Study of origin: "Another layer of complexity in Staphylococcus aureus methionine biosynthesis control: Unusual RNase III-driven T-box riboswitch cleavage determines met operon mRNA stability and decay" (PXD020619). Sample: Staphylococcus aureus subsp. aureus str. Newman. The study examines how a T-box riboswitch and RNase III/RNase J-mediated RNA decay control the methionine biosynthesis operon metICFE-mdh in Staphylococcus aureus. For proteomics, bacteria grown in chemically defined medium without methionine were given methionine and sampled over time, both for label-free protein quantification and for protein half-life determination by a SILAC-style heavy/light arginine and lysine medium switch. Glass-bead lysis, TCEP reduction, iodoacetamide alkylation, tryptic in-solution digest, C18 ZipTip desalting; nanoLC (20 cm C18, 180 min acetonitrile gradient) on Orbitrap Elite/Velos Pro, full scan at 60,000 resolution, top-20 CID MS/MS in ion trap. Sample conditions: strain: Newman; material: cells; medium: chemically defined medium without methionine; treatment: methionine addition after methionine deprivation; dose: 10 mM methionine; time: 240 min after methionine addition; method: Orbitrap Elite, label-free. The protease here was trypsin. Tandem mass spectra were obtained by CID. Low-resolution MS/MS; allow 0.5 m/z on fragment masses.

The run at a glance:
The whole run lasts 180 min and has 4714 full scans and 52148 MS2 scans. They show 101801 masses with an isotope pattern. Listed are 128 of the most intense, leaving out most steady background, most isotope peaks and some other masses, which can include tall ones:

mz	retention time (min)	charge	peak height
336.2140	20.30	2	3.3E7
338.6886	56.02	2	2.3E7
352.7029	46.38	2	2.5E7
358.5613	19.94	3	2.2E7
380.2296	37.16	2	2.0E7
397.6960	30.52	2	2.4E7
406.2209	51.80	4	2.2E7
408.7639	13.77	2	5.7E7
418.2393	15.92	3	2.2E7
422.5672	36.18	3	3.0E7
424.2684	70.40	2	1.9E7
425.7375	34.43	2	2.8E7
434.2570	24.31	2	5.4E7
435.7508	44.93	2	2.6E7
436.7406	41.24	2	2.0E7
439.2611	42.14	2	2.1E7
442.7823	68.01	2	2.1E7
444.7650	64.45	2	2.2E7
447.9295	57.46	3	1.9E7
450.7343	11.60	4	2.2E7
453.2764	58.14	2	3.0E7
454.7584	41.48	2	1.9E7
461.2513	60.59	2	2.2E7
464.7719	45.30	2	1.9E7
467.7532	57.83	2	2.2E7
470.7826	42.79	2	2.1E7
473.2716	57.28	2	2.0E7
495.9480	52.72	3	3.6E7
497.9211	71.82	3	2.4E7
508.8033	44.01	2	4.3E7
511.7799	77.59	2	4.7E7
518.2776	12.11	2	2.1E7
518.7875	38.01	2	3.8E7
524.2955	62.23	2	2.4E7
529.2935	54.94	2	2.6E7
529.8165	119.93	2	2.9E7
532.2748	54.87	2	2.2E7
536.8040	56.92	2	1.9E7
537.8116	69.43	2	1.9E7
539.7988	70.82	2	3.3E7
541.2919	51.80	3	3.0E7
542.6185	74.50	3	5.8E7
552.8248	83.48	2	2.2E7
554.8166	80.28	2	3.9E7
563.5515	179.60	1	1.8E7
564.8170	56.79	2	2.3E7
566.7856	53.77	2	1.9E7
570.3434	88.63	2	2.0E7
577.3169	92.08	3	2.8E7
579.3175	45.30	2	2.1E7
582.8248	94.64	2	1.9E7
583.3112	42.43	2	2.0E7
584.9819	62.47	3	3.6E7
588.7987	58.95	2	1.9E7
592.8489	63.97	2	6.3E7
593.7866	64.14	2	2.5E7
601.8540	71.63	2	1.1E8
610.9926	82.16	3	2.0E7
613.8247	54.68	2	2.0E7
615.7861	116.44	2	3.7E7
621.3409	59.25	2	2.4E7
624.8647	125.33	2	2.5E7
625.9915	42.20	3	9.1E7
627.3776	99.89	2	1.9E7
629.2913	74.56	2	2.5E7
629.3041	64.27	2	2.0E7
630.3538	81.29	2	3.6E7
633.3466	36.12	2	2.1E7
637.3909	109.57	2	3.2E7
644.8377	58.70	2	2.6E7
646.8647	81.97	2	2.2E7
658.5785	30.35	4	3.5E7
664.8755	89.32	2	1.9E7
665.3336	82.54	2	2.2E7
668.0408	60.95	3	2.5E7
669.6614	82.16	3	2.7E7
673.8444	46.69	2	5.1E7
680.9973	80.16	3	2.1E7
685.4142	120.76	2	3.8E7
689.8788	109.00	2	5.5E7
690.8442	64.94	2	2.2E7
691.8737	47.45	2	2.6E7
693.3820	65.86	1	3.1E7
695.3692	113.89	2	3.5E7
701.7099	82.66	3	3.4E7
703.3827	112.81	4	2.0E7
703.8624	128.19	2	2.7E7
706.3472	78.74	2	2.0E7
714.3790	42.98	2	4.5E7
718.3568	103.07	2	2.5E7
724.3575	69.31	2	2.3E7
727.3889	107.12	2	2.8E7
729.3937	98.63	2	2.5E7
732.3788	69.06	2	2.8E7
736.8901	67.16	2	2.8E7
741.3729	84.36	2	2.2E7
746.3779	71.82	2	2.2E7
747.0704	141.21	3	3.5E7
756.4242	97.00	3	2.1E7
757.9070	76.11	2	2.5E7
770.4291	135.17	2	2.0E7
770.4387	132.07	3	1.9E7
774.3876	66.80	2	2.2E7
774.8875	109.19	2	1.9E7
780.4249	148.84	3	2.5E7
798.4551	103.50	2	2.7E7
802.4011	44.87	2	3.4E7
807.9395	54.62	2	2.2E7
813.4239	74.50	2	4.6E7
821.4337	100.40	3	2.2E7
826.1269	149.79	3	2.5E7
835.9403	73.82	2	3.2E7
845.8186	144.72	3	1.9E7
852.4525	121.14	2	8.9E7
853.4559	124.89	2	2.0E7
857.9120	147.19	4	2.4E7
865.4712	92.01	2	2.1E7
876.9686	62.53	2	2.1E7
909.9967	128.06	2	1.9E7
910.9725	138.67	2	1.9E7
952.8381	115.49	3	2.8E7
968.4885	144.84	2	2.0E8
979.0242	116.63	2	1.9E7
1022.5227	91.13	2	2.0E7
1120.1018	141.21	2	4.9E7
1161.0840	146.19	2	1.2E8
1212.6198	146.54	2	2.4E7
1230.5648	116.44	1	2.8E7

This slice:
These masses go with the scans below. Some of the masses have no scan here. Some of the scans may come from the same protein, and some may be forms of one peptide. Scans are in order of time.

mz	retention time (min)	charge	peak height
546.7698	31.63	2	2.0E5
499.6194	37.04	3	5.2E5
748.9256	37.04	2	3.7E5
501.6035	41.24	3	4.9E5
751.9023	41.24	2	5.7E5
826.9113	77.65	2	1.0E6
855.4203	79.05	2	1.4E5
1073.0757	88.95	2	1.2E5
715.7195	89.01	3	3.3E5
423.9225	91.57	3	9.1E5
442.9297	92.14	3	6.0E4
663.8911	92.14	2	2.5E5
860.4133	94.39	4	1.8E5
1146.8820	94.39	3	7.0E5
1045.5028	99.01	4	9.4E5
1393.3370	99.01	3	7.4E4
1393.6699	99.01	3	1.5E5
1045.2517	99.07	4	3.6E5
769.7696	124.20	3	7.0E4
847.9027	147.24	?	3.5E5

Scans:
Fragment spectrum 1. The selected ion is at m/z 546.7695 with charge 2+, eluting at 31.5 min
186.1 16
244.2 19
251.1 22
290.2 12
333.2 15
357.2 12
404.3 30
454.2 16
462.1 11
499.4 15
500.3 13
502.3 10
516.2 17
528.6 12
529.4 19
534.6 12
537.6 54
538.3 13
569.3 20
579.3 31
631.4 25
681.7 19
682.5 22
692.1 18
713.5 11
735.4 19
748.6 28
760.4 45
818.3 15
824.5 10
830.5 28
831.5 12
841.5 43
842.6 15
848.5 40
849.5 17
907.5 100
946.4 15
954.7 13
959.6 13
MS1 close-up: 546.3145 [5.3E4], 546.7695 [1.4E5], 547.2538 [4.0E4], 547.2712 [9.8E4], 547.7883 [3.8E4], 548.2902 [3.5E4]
Putative IDs:
#1 [Carbamidomethyl]-GAFEENIQK - 0.65
Protein: ATP-dependent Clp protease ATP-binding subunit ClpL (clpL, Q99R88), if the peptide is right
What each peak is:
* 907.5 = y7
* 537.6 = parent-H2O 2+
* 760.4 = y6
* 631.4 = y5
* 186.1 = b2
* 454.2 = y7 2+
* 818.3 = b7
* 333.2 = b3
* 946.4 = b8
* 462.1 = b4
* 502.3 = y4

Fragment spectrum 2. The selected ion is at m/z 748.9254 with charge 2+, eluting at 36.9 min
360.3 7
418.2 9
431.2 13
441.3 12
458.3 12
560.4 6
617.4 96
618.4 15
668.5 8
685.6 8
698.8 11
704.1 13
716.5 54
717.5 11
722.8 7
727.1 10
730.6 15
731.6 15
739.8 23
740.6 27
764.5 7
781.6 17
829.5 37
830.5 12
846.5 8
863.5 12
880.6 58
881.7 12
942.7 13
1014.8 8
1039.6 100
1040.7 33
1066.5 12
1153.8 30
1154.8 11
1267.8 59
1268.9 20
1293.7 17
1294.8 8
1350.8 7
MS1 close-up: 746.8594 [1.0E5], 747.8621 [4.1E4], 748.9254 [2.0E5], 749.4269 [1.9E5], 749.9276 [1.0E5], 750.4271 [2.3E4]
Putative IDs:
#1 TKNNPILVGEAGVGK - 0.99
Protein: ATP-dependent Clp protease ATP-binding subunit ClpL (clpL, Q99R88)
What each peak is:
* 1039.6 = y11
* 617.4 = y7
* 1267.8 = y13
* 880.6 = b8
* 716.5 = y8
* 829.5 = y9
* 1040.7 = y11 M+1
* 1153.8 = y12
* 739.8 = parent-H2O 2+
* 1268.9 = y13 M+1
* 1293.7 = b13
* 781.6 = b7
* 618.4 = y7 M+1
* 431.2 = y5
* 942.7 = y10
* 458.3 = b4
* 441.3 = b4-NH3
* 1066.5 = b10
* 863.5 = b8-NH3
* 881.7 = b8 M+1
* 830.5 = y9 M+1
* 698.8 = y14 2+
* 717.5 = y8 M+1
* 1154.8 = y12 M+1
* 1294.8 = b13 M+1
* 668.5 = b6
* 1350.8 = b14
* 764.5 = b7-NH3
* 360.3 = y4
* 560.4 = y6

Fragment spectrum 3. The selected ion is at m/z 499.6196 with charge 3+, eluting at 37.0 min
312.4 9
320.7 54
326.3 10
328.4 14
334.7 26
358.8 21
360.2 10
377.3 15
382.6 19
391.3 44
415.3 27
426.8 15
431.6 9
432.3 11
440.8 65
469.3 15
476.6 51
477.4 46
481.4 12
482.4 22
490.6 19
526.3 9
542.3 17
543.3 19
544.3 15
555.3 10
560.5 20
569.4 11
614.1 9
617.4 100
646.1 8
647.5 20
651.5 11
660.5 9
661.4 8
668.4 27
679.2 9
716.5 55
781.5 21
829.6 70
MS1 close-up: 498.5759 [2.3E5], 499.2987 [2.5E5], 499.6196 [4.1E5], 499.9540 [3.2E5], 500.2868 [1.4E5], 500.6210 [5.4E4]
The same neutral mass as scan 2, at another charge and at about the same time. The peaks in common include scan 2's b6, b7, y4, y6, y7, y8 and y9.
Putative IDs:
#1 TKNNPILVGEAGVGK - 0.99
Protein: ATP-dependent Clp protease ATP-binding subunit ClpL (clpL, Q99R88)
What each peak is:
* 617.4 = y7
* 829.6 = y9
* 440.8 = b8 2+
* 716.5 = y8
* 391.3 = b7 2+
* 415.3 = y9 2+
* 668.4 = b6
* 781.5 = b7
* 358.8 = y8 2+
* 647.5 = b13 2+
* 560.5 = y6
* 469.3 = b9 2+
* 569.4 = b11 2+
* 555.3 = b5
* 360.2 = y4
* 326.3 = b3-H2O

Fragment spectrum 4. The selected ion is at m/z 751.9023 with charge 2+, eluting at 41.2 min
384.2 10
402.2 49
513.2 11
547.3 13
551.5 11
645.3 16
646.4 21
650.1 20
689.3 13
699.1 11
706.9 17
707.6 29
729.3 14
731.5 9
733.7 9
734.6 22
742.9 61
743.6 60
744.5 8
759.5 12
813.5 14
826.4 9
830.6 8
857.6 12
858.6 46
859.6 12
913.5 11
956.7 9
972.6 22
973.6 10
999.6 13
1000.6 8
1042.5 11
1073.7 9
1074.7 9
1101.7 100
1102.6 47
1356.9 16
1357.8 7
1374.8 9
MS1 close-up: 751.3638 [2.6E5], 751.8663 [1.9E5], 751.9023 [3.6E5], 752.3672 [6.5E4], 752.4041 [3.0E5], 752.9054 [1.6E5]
Putative IDs:
#1 RFNEVLVNEPSAK - 0.99
Protein: ATP-dependent Clp protease ATP-binding subunit ClpL (clpL, Q99R88)
What each peak is:
* 1101.7 = b9
* 742.9 = parent-H2O 2+
* 402.2 = y4
* 1102.6 = b9 M+1
* 858.6 = b7
* 972.6 = b8
* 646.4 = b5
* 645.3 = y6
* 1356.9 = b12
* 547.3 = b4
* 857.6 = y8
* 759.5 = b6
* 859.6 = b7 M+1
* 551.5 = b9 2+
* 513.2 = y5-H2O
* 973.6 = b8 M+1
* 384.2 = y4-H2O
* 956.7 = y9
* 731.5 = a6
* 830.6 = a7
* 744.5 = y7
* 1357.8 = b12 M+1

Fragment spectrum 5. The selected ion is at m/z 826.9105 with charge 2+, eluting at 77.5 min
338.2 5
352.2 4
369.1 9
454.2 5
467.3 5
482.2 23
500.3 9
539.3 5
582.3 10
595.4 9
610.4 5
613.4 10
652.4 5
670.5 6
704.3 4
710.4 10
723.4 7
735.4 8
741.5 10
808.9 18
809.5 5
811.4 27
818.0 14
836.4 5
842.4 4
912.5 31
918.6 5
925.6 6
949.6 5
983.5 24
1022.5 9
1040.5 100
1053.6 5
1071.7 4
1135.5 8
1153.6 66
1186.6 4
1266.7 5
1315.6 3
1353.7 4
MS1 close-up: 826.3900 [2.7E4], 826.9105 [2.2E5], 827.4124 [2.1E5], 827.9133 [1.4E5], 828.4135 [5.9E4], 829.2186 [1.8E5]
Putative IDs:
#1 GEISIIGATTQDEYR - 0.99
Protein: ATP-dependent Clp protease ATP-binding subunit ClpL (clpL, Q99R88)
What each peak is:
* 1040.5 = y9
* 1153.6 = y10
* 912.5 = y7
* 811.4 = y6
* 983.5 = y8
* 482.2 = b5-H2O
* 818.0 = parent-H2O 2+
* 710.4 = y5
* 613.4 = b6
* 741.5 = b8
* 582.3 = y4
* 500.3 = b5
* 1022.5 = y9-H2O
* 369.1 = b4-H2O
* 595.4 = b6-H2O
* 1135.5 = y10-H2O
* 723.4 = b8-H2O
* 925.6 = b10-H2O
* 670.5 = b7
* 338.2 = y2
* 652.4 = b7-H2O
* 1266.7 = y11
* 1053.6 = b11-H2O
* 467.3 = y3
* 1071.7 = b11
* 842.4 = b9
* 1353.7 = y12
* 1186.6 = b12
* 1315.6 = b13

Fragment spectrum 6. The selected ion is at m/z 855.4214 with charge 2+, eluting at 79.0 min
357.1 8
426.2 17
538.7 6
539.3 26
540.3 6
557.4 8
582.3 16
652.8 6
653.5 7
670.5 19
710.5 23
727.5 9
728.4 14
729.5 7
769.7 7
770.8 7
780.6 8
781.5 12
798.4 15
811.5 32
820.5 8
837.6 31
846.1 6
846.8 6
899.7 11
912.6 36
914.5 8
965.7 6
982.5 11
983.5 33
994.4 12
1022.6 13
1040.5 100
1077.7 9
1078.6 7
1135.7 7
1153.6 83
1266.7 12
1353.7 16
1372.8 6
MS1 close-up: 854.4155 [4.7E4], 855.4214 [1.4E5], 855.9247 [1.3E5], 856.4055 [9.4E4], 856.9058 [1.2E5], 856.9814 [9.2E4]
Against scan 5, the neutral mass is about 57.02 Da heavier. Recurring here: scan 5's y5, y6, y7, y8, y9, y10, y11 and y12. Shifted by that mass: that scan's b5 to 557.4, b6 to 670.5, b7 to 727.5, b8 to 798.4, b9 to 899.7.
Putative IDs:
#1 [Carbamidomethyl]-GEISIIGATTQDEYR - 0.55
#2 GE[Carbamidomethyl]ISIIGATTQDEYR - 0.10
Protein: ATP-dependent Clp protease ATP-binding subunit ClpL (clpL, Q99R88), if the peptide is right
What each peak is (first sequence):
* 1040.5 = y9
* 1153.6 = y10
* 912.6 = y7
* 983.5 = y8
* 811.5 = y6
* 539.3 = b5-H2O
* 710.5 = y5
* 670.5 = b6
* 426.2 = b4-H2O
* 582.3 = y4
* 1353.7 = y12
* 798.4 = b8
* 1022.6 = y9-H2O
* 1266.7 = y11
* 781.5 = b8-NH3
* 899.7 = b9
* 727.5 = b7
* 357.1 = b3
* 780.6 = b8-H2O
* 557.4 = b5
* 1135.7 = y10-H2O
* 653.5 = b6-NH3
* 965.7 = y8-H2O
* 1372.8 = b13

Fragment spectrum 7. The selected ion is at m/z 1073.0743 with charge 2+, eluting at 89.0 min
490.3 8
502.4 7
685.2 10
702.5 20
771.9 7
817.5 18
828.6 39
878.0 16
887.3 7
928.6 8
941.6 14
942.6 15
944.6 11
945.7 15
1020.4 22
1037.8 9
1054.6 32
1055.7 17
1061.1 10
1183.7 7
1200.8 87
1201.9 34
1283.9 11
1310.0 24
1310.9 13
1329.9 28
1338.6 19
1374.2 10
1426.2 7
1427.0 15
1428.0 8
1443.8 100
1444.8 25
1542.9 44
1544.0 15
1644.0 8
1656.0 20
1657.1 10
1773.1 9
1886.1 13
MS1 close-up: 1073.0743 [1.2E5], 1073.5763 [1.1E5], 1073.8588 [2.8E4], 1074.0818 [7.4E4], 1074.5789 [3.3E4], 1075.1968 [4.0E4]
Putative IDs:
#1 FNEVLVNEPSAKDTVEILK - 0.99
Protein: ATP-dependent Clp protease ATP-binding subunit ClpL (clpL, Q99R88)
What each peak is:
* 1443.8 = y13
* 1200.8 = y11
* 1542.9 = y14
* 828.6 = y15 2+
* 1201.9 = y11 M+1
* 1329.9 = y12
* 1444.8 = y13 M+1
* 702.5 = b6 or y6
* 1656.0 = y15
* 817.5 = y7
* 878.0 = y16 2+ or b16-H2O 2+
* 945.7 = y8
* 1544.0 = y14 M+1
* 942.6 = y17 2+
* 1886.1 = b17
* 1657.1 = y15 M+1
* 1773.1 = b16
* 490.3 = b4
* 1644.0 = b15
* 887.3 = b16 2+
* 502.4 = y4
* 771.9 = y14 2+

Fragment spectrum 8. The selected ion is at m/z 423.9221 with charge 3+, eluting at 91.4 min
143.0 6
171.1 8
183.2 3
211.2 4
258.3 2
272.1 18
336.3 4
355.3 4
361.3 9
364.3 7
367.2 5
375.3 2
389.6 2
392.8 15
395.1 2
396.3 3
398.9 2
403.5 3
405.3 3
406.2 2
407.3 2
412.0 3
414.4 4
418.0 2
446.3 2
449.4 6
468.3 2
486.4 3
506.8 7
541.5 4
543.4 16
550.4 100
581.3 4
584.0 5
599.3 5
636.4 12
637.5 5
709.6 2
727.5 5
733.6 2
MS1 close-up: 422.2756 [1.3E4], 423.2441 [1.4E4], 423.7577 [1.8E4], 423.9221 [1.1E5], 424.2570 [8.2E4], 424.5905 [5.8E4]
Putative IDs:
#1 GLSDILKPALSR - 0.99
Protein: ATP-dependent Clp protease ATP-binding subunit ClpL (clpL, Q99R88)
What each peak is:
* 550.4 = y10 2+
* 272.1 = y5 2+
* 543.4 = y5
* 392.8 = y7 2+
* 361.3 = y10-H2O 3+
* 171.1 = b2
* 506.8 = y9 2+
* 364.3 = b7 2+
* 143.0 = a2
* 449.4 = y8 2+
* 599.3 = b6
* 727.5 = b7
* 336.3 = y6 2+
* 486.4 = b5
* 375.3 = y3
* 446.3 = y4

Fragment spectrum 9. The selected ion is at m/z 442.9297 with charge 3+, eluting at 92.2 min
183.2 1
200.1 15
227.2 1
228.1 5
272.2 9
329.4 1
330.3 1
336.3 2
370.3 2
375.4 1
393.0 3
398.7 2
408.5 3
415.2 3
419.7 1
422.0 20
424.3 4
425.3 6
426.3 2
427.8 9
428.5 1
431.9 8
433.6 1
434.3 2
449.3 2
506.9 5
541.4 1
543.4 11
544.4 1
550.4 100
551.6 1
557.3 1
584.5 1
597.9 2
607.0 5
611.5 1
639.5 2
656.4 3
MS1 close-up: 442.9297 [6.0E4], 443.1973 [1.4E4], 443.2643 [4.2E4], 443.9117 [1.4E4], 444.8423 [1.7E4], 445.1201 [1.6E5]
Compared with scan 8, the neutral mass is about 57.02 Da heavier. Recurring here: scan 8's y9 2+ and y10 2+. Moved by the same mass: that scan's b2 to 228.1, b6 to 656.4.
Putative IDs:
#1 [Carbamidomethyl]-GLSDILKPALSR - 0.75
Protein: ATP-dependent Clp protease ATP-binding subunit ClpL (clpL, Q99R88), if the peptide is right
What each peak is:
* 550.4 = y10 2+
* 200.1 = a2
* 543.4 = y5 or b5
* 272.2 = y5 2+ or b5 2+
* 607.0 = y11 2+
* 228.1 = b2
* 506.9 = y9 2+
* 656.4 = b6

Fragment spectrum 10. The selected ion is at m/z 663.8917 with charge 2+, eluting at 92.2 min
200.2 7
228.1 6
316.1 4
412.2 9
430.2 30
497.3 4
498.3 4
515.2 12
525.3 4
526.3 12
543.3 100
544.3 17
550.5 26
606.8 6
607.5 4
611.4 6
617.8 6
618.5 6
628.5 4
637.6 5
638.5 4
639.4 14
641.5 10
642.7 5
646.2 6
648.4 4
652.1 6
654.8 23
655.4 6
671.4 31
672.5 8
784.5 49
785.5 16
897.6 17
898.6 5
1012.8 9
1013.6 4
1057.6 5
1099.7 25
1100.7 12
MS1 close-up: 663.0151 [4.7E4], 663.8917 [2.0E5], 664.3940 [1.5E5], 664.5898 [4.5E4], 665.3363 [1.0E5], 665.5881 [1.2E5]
Putative IDs:
#1 [Carbamidomethyl]-GLSDILKPALSR - 0.80
Protein: ATP-dependent Clp protease ATP-binding subunit ClpL (clpL, Q99R88), if the peptide is right
What each peak is:
* 543.3 = y5 or b5
* 784.5 = y7
* 671.4 = y6
* 430.2 = b4
* 550.5 = y10 2+
* 1099.7 = y10
* 654.8 = parent-H2O 2+
* 897.6 = y8
* 785.5 = y7 M+1
* 515.2 = a5
* 1100.7 = y10 M+1
* 526.3 = y5-NH3 or b5-NH3
* 1012.8 = y9
* 412.2 = b4-H2O
* 672.5 = y6 M+1
* 200.2 = a2
* 606.8 = y11 2+
* 228.1 = b2
* 898.6 = y8 M+1
* 1013.6 = y9 M+1

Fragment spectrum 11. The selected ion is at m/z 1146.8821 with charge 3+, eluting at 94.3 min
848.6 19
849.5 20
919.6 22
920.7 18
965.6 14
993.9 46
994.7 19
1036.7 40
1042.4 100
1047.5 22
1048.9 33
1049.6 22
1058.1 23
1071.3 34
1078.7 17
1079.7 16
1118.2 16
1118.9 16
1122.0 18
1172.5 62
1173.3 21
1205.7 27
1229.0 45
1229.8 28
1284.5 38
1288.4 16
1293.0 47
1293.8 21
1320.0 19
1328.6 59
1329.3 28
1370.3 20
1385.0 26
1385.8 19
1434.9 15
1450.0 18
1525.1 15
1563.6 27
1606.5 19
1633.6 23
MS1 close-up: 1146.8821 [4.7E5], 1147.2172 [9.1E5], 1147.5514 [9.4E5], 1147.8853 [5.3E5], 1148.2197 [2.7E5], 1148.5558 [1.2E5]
Putative IDs:
#1 EVSPEELAQLTQQGGNHSAEQSAQAFQQAAQR - 0.90
Protein: a variant or close relative of ATP-dependent Clp protease ATP-binding subunit ClpL (clpL, Q99R88)
What each peak is:
* 1172.5 = y22 2+
* 1328.6 = y25 2+
* 1293.0 = y24 2+
* 993.9 = y19 2+
* 1229.0 = y23 2+
* 1071.3 = y30 3+
* 1205.7 = y11
* 1385.0 = y26 2+
* 1047.5 = y9
* 919.6 = y8
* 848.6 = y7
* 1122.0 = y21 2+
* 1078.7 = b10-H2O
* 1118.9 = y10

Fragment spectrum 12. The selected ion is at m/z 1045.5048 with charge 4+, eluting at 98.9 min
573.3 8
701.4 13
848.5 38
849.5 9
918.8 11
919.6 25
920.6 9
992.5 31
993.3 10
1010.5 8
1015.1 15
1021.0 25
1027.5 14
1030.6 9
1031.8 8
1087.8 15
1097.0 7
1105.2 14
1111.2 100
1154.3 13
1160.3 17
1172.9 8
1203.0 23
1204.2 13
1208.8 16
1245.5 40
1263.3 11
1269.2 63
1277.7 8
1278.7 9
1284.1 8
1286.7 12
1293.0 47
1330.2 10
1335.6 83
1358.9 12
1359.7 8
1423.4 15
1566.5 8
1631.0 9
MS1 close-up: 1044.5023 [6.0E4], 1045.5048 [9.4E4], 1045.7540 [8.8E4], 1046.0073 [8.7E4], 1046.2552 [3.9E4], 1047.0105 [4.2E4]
Putative IDs:
#1 YYIN[Deamidated]GKEVSPEELAQLTQQGGNHSAEQSAQAFQQAAQR selected as M+1 - 0.65
#2 YYINGKEVSPEELAQ[Deamidated]LTQQGGNHSAEQSAQAFQQAAQR selected as M+1 - 0.05
Protein: a variant or close relative of ATP-dependent Clp protease ATP-binding subunit ClpL (clpL, Q99R88), if the peptide is right
What each peak is (first sequence):
* 1111.2 = b31 3+
* 1335.6 = b37 3+
* 1269.2 = b35 3+
* 1293.0 = y24 2+ or b36 3+
* 1245.5 = b34 3+
* 848.5 = y7
* 919.6 = y8
* 1021.0 = b28 3+
* 1160.3 = b32 3+
* 1208.8 = y34 3+
* 1423.4 = b26 2+
* 1027.5 = a9
* 1154.3 = b21 2+
* 701.4 = y6
* 1358.9 = b25 2+
* 918.8 = b16 2+
* 1030.6 = y9-NH3
* 849.5 = y7 M+1
* 920.6 = y8 M+1
* 1566.5 = b29 2+
* 573.3 = y5
* 1097.0 = b19 2+

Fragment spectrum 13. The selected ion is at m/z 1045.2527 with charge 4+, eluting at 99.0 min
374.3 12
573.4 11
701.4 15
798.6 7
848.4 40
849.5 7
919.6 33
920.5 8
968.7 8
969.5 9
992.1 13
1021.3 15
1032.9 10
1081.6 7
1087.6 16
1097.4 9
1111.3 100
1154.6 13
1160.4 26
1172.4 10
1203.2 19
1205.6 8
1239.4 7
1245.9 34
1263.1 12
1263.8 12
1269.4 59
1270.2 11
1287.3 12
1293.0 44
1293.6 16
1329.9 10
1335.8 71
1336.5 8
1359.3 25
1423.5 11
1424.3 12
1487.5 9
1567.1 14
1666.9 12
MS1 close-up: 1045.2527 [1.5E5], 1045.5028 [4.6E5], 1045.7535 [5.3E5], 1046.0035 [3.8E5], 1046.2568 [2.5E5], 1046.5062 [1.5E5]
Putative IDs:
#1 YYIN[Deamidated]GKEVSPEELAQLTQQGGNHSAEQSAQAFQQAAQR - 0.45
#2 YYINGKEVSPEELAQLTQQGGN[Deamidated]HSAEQSAQAFQQAAQR - 0.05
#3 YYINGKEVSPEELAQLTQ[Deamidated]QGGNHSAEQSAQAFQQAAQR - 0.05
#4 YYINGKEVSPEELAQ[Deamidated]LTQQGGNHSAEQSAQAFQQAAQR - 0.05
Protein: a variant or close relative of ATP-dependent Clp protease ATP-binding subunit ClpL (clpL, Q99R88), if the peptide is right
What each peak is (first sequence):
* 1111.3 = b31 3+
* 1293.0 = y24 2+ or b36 3+
* 848.4 = y7
* 919.6 = y8
* 1087.6 = b30 3+
* 701.4 = y6
* 992.1 = b27 3+
* 374.3 = y3
* 573.4 = y5
* 1423.5 = b26 2+
* 1172.4 = y22 2+
* 1097.4 = b19 2+
* 1487.5 = b27 2+
* 920.5 = y8 M+1
* 1205.6 = y11
* 849.5 = y7 M+1

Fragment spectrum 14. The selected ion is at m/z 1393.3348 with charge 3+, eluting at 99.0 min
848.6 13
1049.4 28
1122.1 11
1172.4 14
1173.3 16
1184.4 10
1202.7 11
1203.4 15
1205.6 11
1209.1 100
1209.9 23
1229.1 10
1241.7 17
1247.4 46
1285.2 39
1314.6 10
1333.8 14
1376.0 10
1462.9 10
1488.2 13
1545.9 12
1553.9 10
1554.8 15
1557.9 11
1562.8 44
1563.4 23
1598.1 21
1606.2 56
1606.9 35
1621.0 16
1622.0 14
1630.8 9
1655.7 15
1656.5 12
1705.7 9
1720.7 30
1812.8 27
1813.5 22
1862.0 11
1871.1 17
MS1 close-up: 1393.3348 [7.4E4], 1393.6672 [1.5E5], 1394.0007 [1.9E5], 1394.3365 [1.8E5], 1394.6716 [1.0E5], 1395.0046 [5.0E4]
Putative IDs:
#1 YYINGKEVSPEELAQLTQQGGN[Deamidated]HSAEQSAQAFQQAAQR - 0.40
#2 YYINGKEVSPEELAQLTQQ[Deamidated]GGNHSAEQSAQAFQQAAQR - 0.20
#3 YYINGKEVSPEELAQLTQ[Deamidated]QGGNHSAEQSAQAFQQAAQR - 0.20
#4 YYINGKEVSPEELAQLTQQGGNHSAEQ[Deamidated]SAQAFQQAAQR - 0.05
Protein: a variant or close relative of ATP-dependent Clp protease ATP-binding subunit ClpL (clpL, Q99R88), if the peptide is right
What each peak is (first sequence):
* 1209.1 = y34 3+
* 1606.2 = y30 2+
* 1247.4 = y35 3+
* 1562.8 = y29 2+
* 1720.7 = y32 2+
* 1049.4 = y20-H2O 2+
* 1621.0 = y15
* 1622.0 = y15 M+1
* 1333.8 = y12
* 848.6 = y7
* 1122.1 = y21 2+
* 1205.6 = y11
* 1462.9 = y13
* 1229.1 = y23 2+
* 1553.9 = y29-H2O 2+

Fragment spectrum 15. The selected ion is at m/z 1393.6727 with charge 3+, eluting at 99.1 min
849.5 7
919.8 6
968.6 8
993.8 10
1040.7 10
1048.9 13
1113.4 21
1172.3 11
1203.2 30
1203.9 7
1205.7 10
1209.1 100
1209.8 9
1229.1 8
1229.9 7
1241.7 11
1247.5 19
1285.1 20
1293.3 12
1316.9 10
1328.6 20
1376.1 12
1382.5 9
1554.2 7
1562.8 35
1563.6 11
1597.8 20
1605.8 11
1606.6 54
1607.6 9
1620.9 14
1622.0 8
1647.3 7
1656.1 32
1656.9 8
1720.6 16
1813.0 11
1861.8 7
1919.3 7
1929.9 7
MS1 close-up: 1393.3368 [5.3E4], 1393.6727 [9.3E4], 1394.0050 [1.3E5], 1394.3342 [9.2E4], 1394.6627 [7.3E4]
Putative IDs:
#1 YYINGKEVSPEELAQLTQQGGN[Deamidated]HSAEQSAQAFQQAAQR selected as M+1 - 0.40
#2 YYINGKEVSPEELAQLTQQGGNHSAEQSAQAFQQ[Deamidated]AAQR selected as M+1 - 0.05
#3 YYINGKEVSPEELAQLTQQGGNHSAEQSAQAFQQAAQ[Deamidated]R selected as M+1 - 0.05
#4 YYINGKEVSPEELAQLTQQGGNHSAEQSAQAFQ[Deamidated]QAAQR selected as M+1 - 0.05
Protein: a variant or close relative of ATP-dependent Clp protease ATP-binding subunit ClpL (clpL, Q99R88), if the peptide is right
What each peak is (first sequence):
* 1209.1 = y34 3+
* 1606.6 = y30 2+
* 1562.8 = y29 2+
* 1656.1 = y31 2+
* 1328.6 = y25 2+
* 1720.6 = y32 2+
* 1620.9 = y15
* 1048.9 = y20-H2O 2+
* 1293.3 = y24 2+
* 1376.1 = y26-H2O 2+
* 1813.0 = y34 2+
* 1205.7 = y11
* 993.8 = y19 2+
* 968.6 = b17 2+
* 1622.0 = y15 M+1
* 1229.1 = y23 2+
* 1929.9 = y18

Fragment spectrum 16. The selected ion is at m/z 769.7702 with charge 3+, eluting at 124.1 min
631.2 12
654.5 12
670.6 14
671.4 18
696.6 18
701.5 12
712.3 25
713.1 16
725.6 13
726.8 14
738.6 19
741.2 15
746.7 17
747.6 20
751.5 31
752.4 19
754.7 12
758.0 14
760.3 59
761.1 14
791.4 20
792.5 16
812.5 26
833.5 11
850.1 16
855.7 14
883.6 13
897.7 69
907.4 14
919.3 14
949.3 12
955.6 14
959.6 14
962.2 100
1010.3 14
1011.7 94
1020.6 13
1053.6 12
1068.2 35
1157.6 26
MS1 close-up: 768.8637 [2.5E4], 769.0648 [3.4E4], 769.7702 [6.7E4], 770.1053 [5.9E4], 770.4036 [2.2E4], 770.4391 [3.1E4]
Putative IDs:
#1 TAIVEGLAQAIVEGNVPAAIKDK - 0.90
Protein: ATP-dependent Clp protease ATP-binding subunit ClpL (clpL, Q99R88)
What each peak is:
* 962.2 = y19 2+
* 1011.7 = y20 2+
* 897.7 = y18 2+
* 1068.2 = y21 2+
* 812.5 = y16 2+
* 959.6 = b20 2+
* 955.6 = y9
* 883.6 = b9

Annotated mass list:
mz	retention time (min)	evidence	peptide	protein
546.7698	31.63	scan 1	[Carbamidomethyl]-GAFEENIQK (uncertain)	clpL, if the peptide is right
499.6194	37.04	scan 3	TKNNPILVGEAGVGK	clpL
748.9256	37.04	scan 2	TKNNPILVGEAGVGK	clpL
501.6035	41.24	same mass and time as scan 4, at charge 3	RFNEVLVNEPSAK	clpL
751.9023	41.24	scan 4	RFNEVLVNEPSAK	clpL
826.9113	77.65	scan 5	GEISIIGATTQDEYR	clpL
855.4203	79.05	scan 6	[Carbamidomethyl]-GEISIIGATTQDEYR (uncertain)	clpL, if the peptide is right
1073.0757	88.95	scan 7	FNEVLVNEPSAKDTVEILK	clpL
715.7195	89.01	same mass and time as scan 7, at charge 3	FNEVLVNEPSAKDTVEILK	clpL
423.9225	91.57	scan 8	GLSDILKPALSR	clpL
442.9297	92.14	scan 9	[Carbamidomethyl]-GLSDILKPALSR (uncertain)	clpL, if the peptide is right
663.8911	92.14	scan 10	[Carbamidomethyl]-GLSDILKPALSR (uncertain)	clpL, if the peptide is right
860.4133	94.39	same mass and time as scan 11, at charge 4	EVSPEELAQLTQQGGNHSAEQSAQAFQQAAQR	a variant or close relative of clpL
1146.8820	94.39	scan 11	EVSPEELAQLTQQGGNHSAEQSAQAFQQAAQR	a variant or close relative of clpL
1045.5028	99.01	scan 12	YYIN[Deamidated]GKEVSPEELAQLTQQGGNHSAEQSAQAFQQAAQR selected as M+1 (uncertain)	a variant or close relative of clpL, if the peptide is right
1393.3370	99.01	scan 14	YYINGKEVSPEELAQLTQQGGN[Deamidated]HSAEQSAQAFQQAAQR (only a guess)	a variant or close relative of clpL, if the peptide is right
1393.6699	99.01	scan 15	YYINGKEVSPEELAQLTQQGGN[Deamidated]HSAEQSAQAFQQAAQR selected as M+1 (only a guess)	a variant or close relative of clpL, if the peptide is right
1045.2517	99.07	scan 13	YYIN[Deamidated]GKEVSPEELAQLTQQGGNHSAEQSAQAFQQAAQR (only a guess)	a variant or close relative of clpL, if the peptide is right
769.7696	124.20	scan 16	TAIVEGLAQAIVEGNVPAAIKDK	clpL
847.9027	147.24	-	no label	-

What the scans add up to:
- Scans 2, 3, 4, 5, 7, 8, 11 and 16: 7 peptides of ATP-dependent Clp protease ATP-binding subunit ClpL (clpL, Q99R88) or of its close relatives. Scans 1, 6, 9, 10, 12, 13, 14 and 15 may belong here too.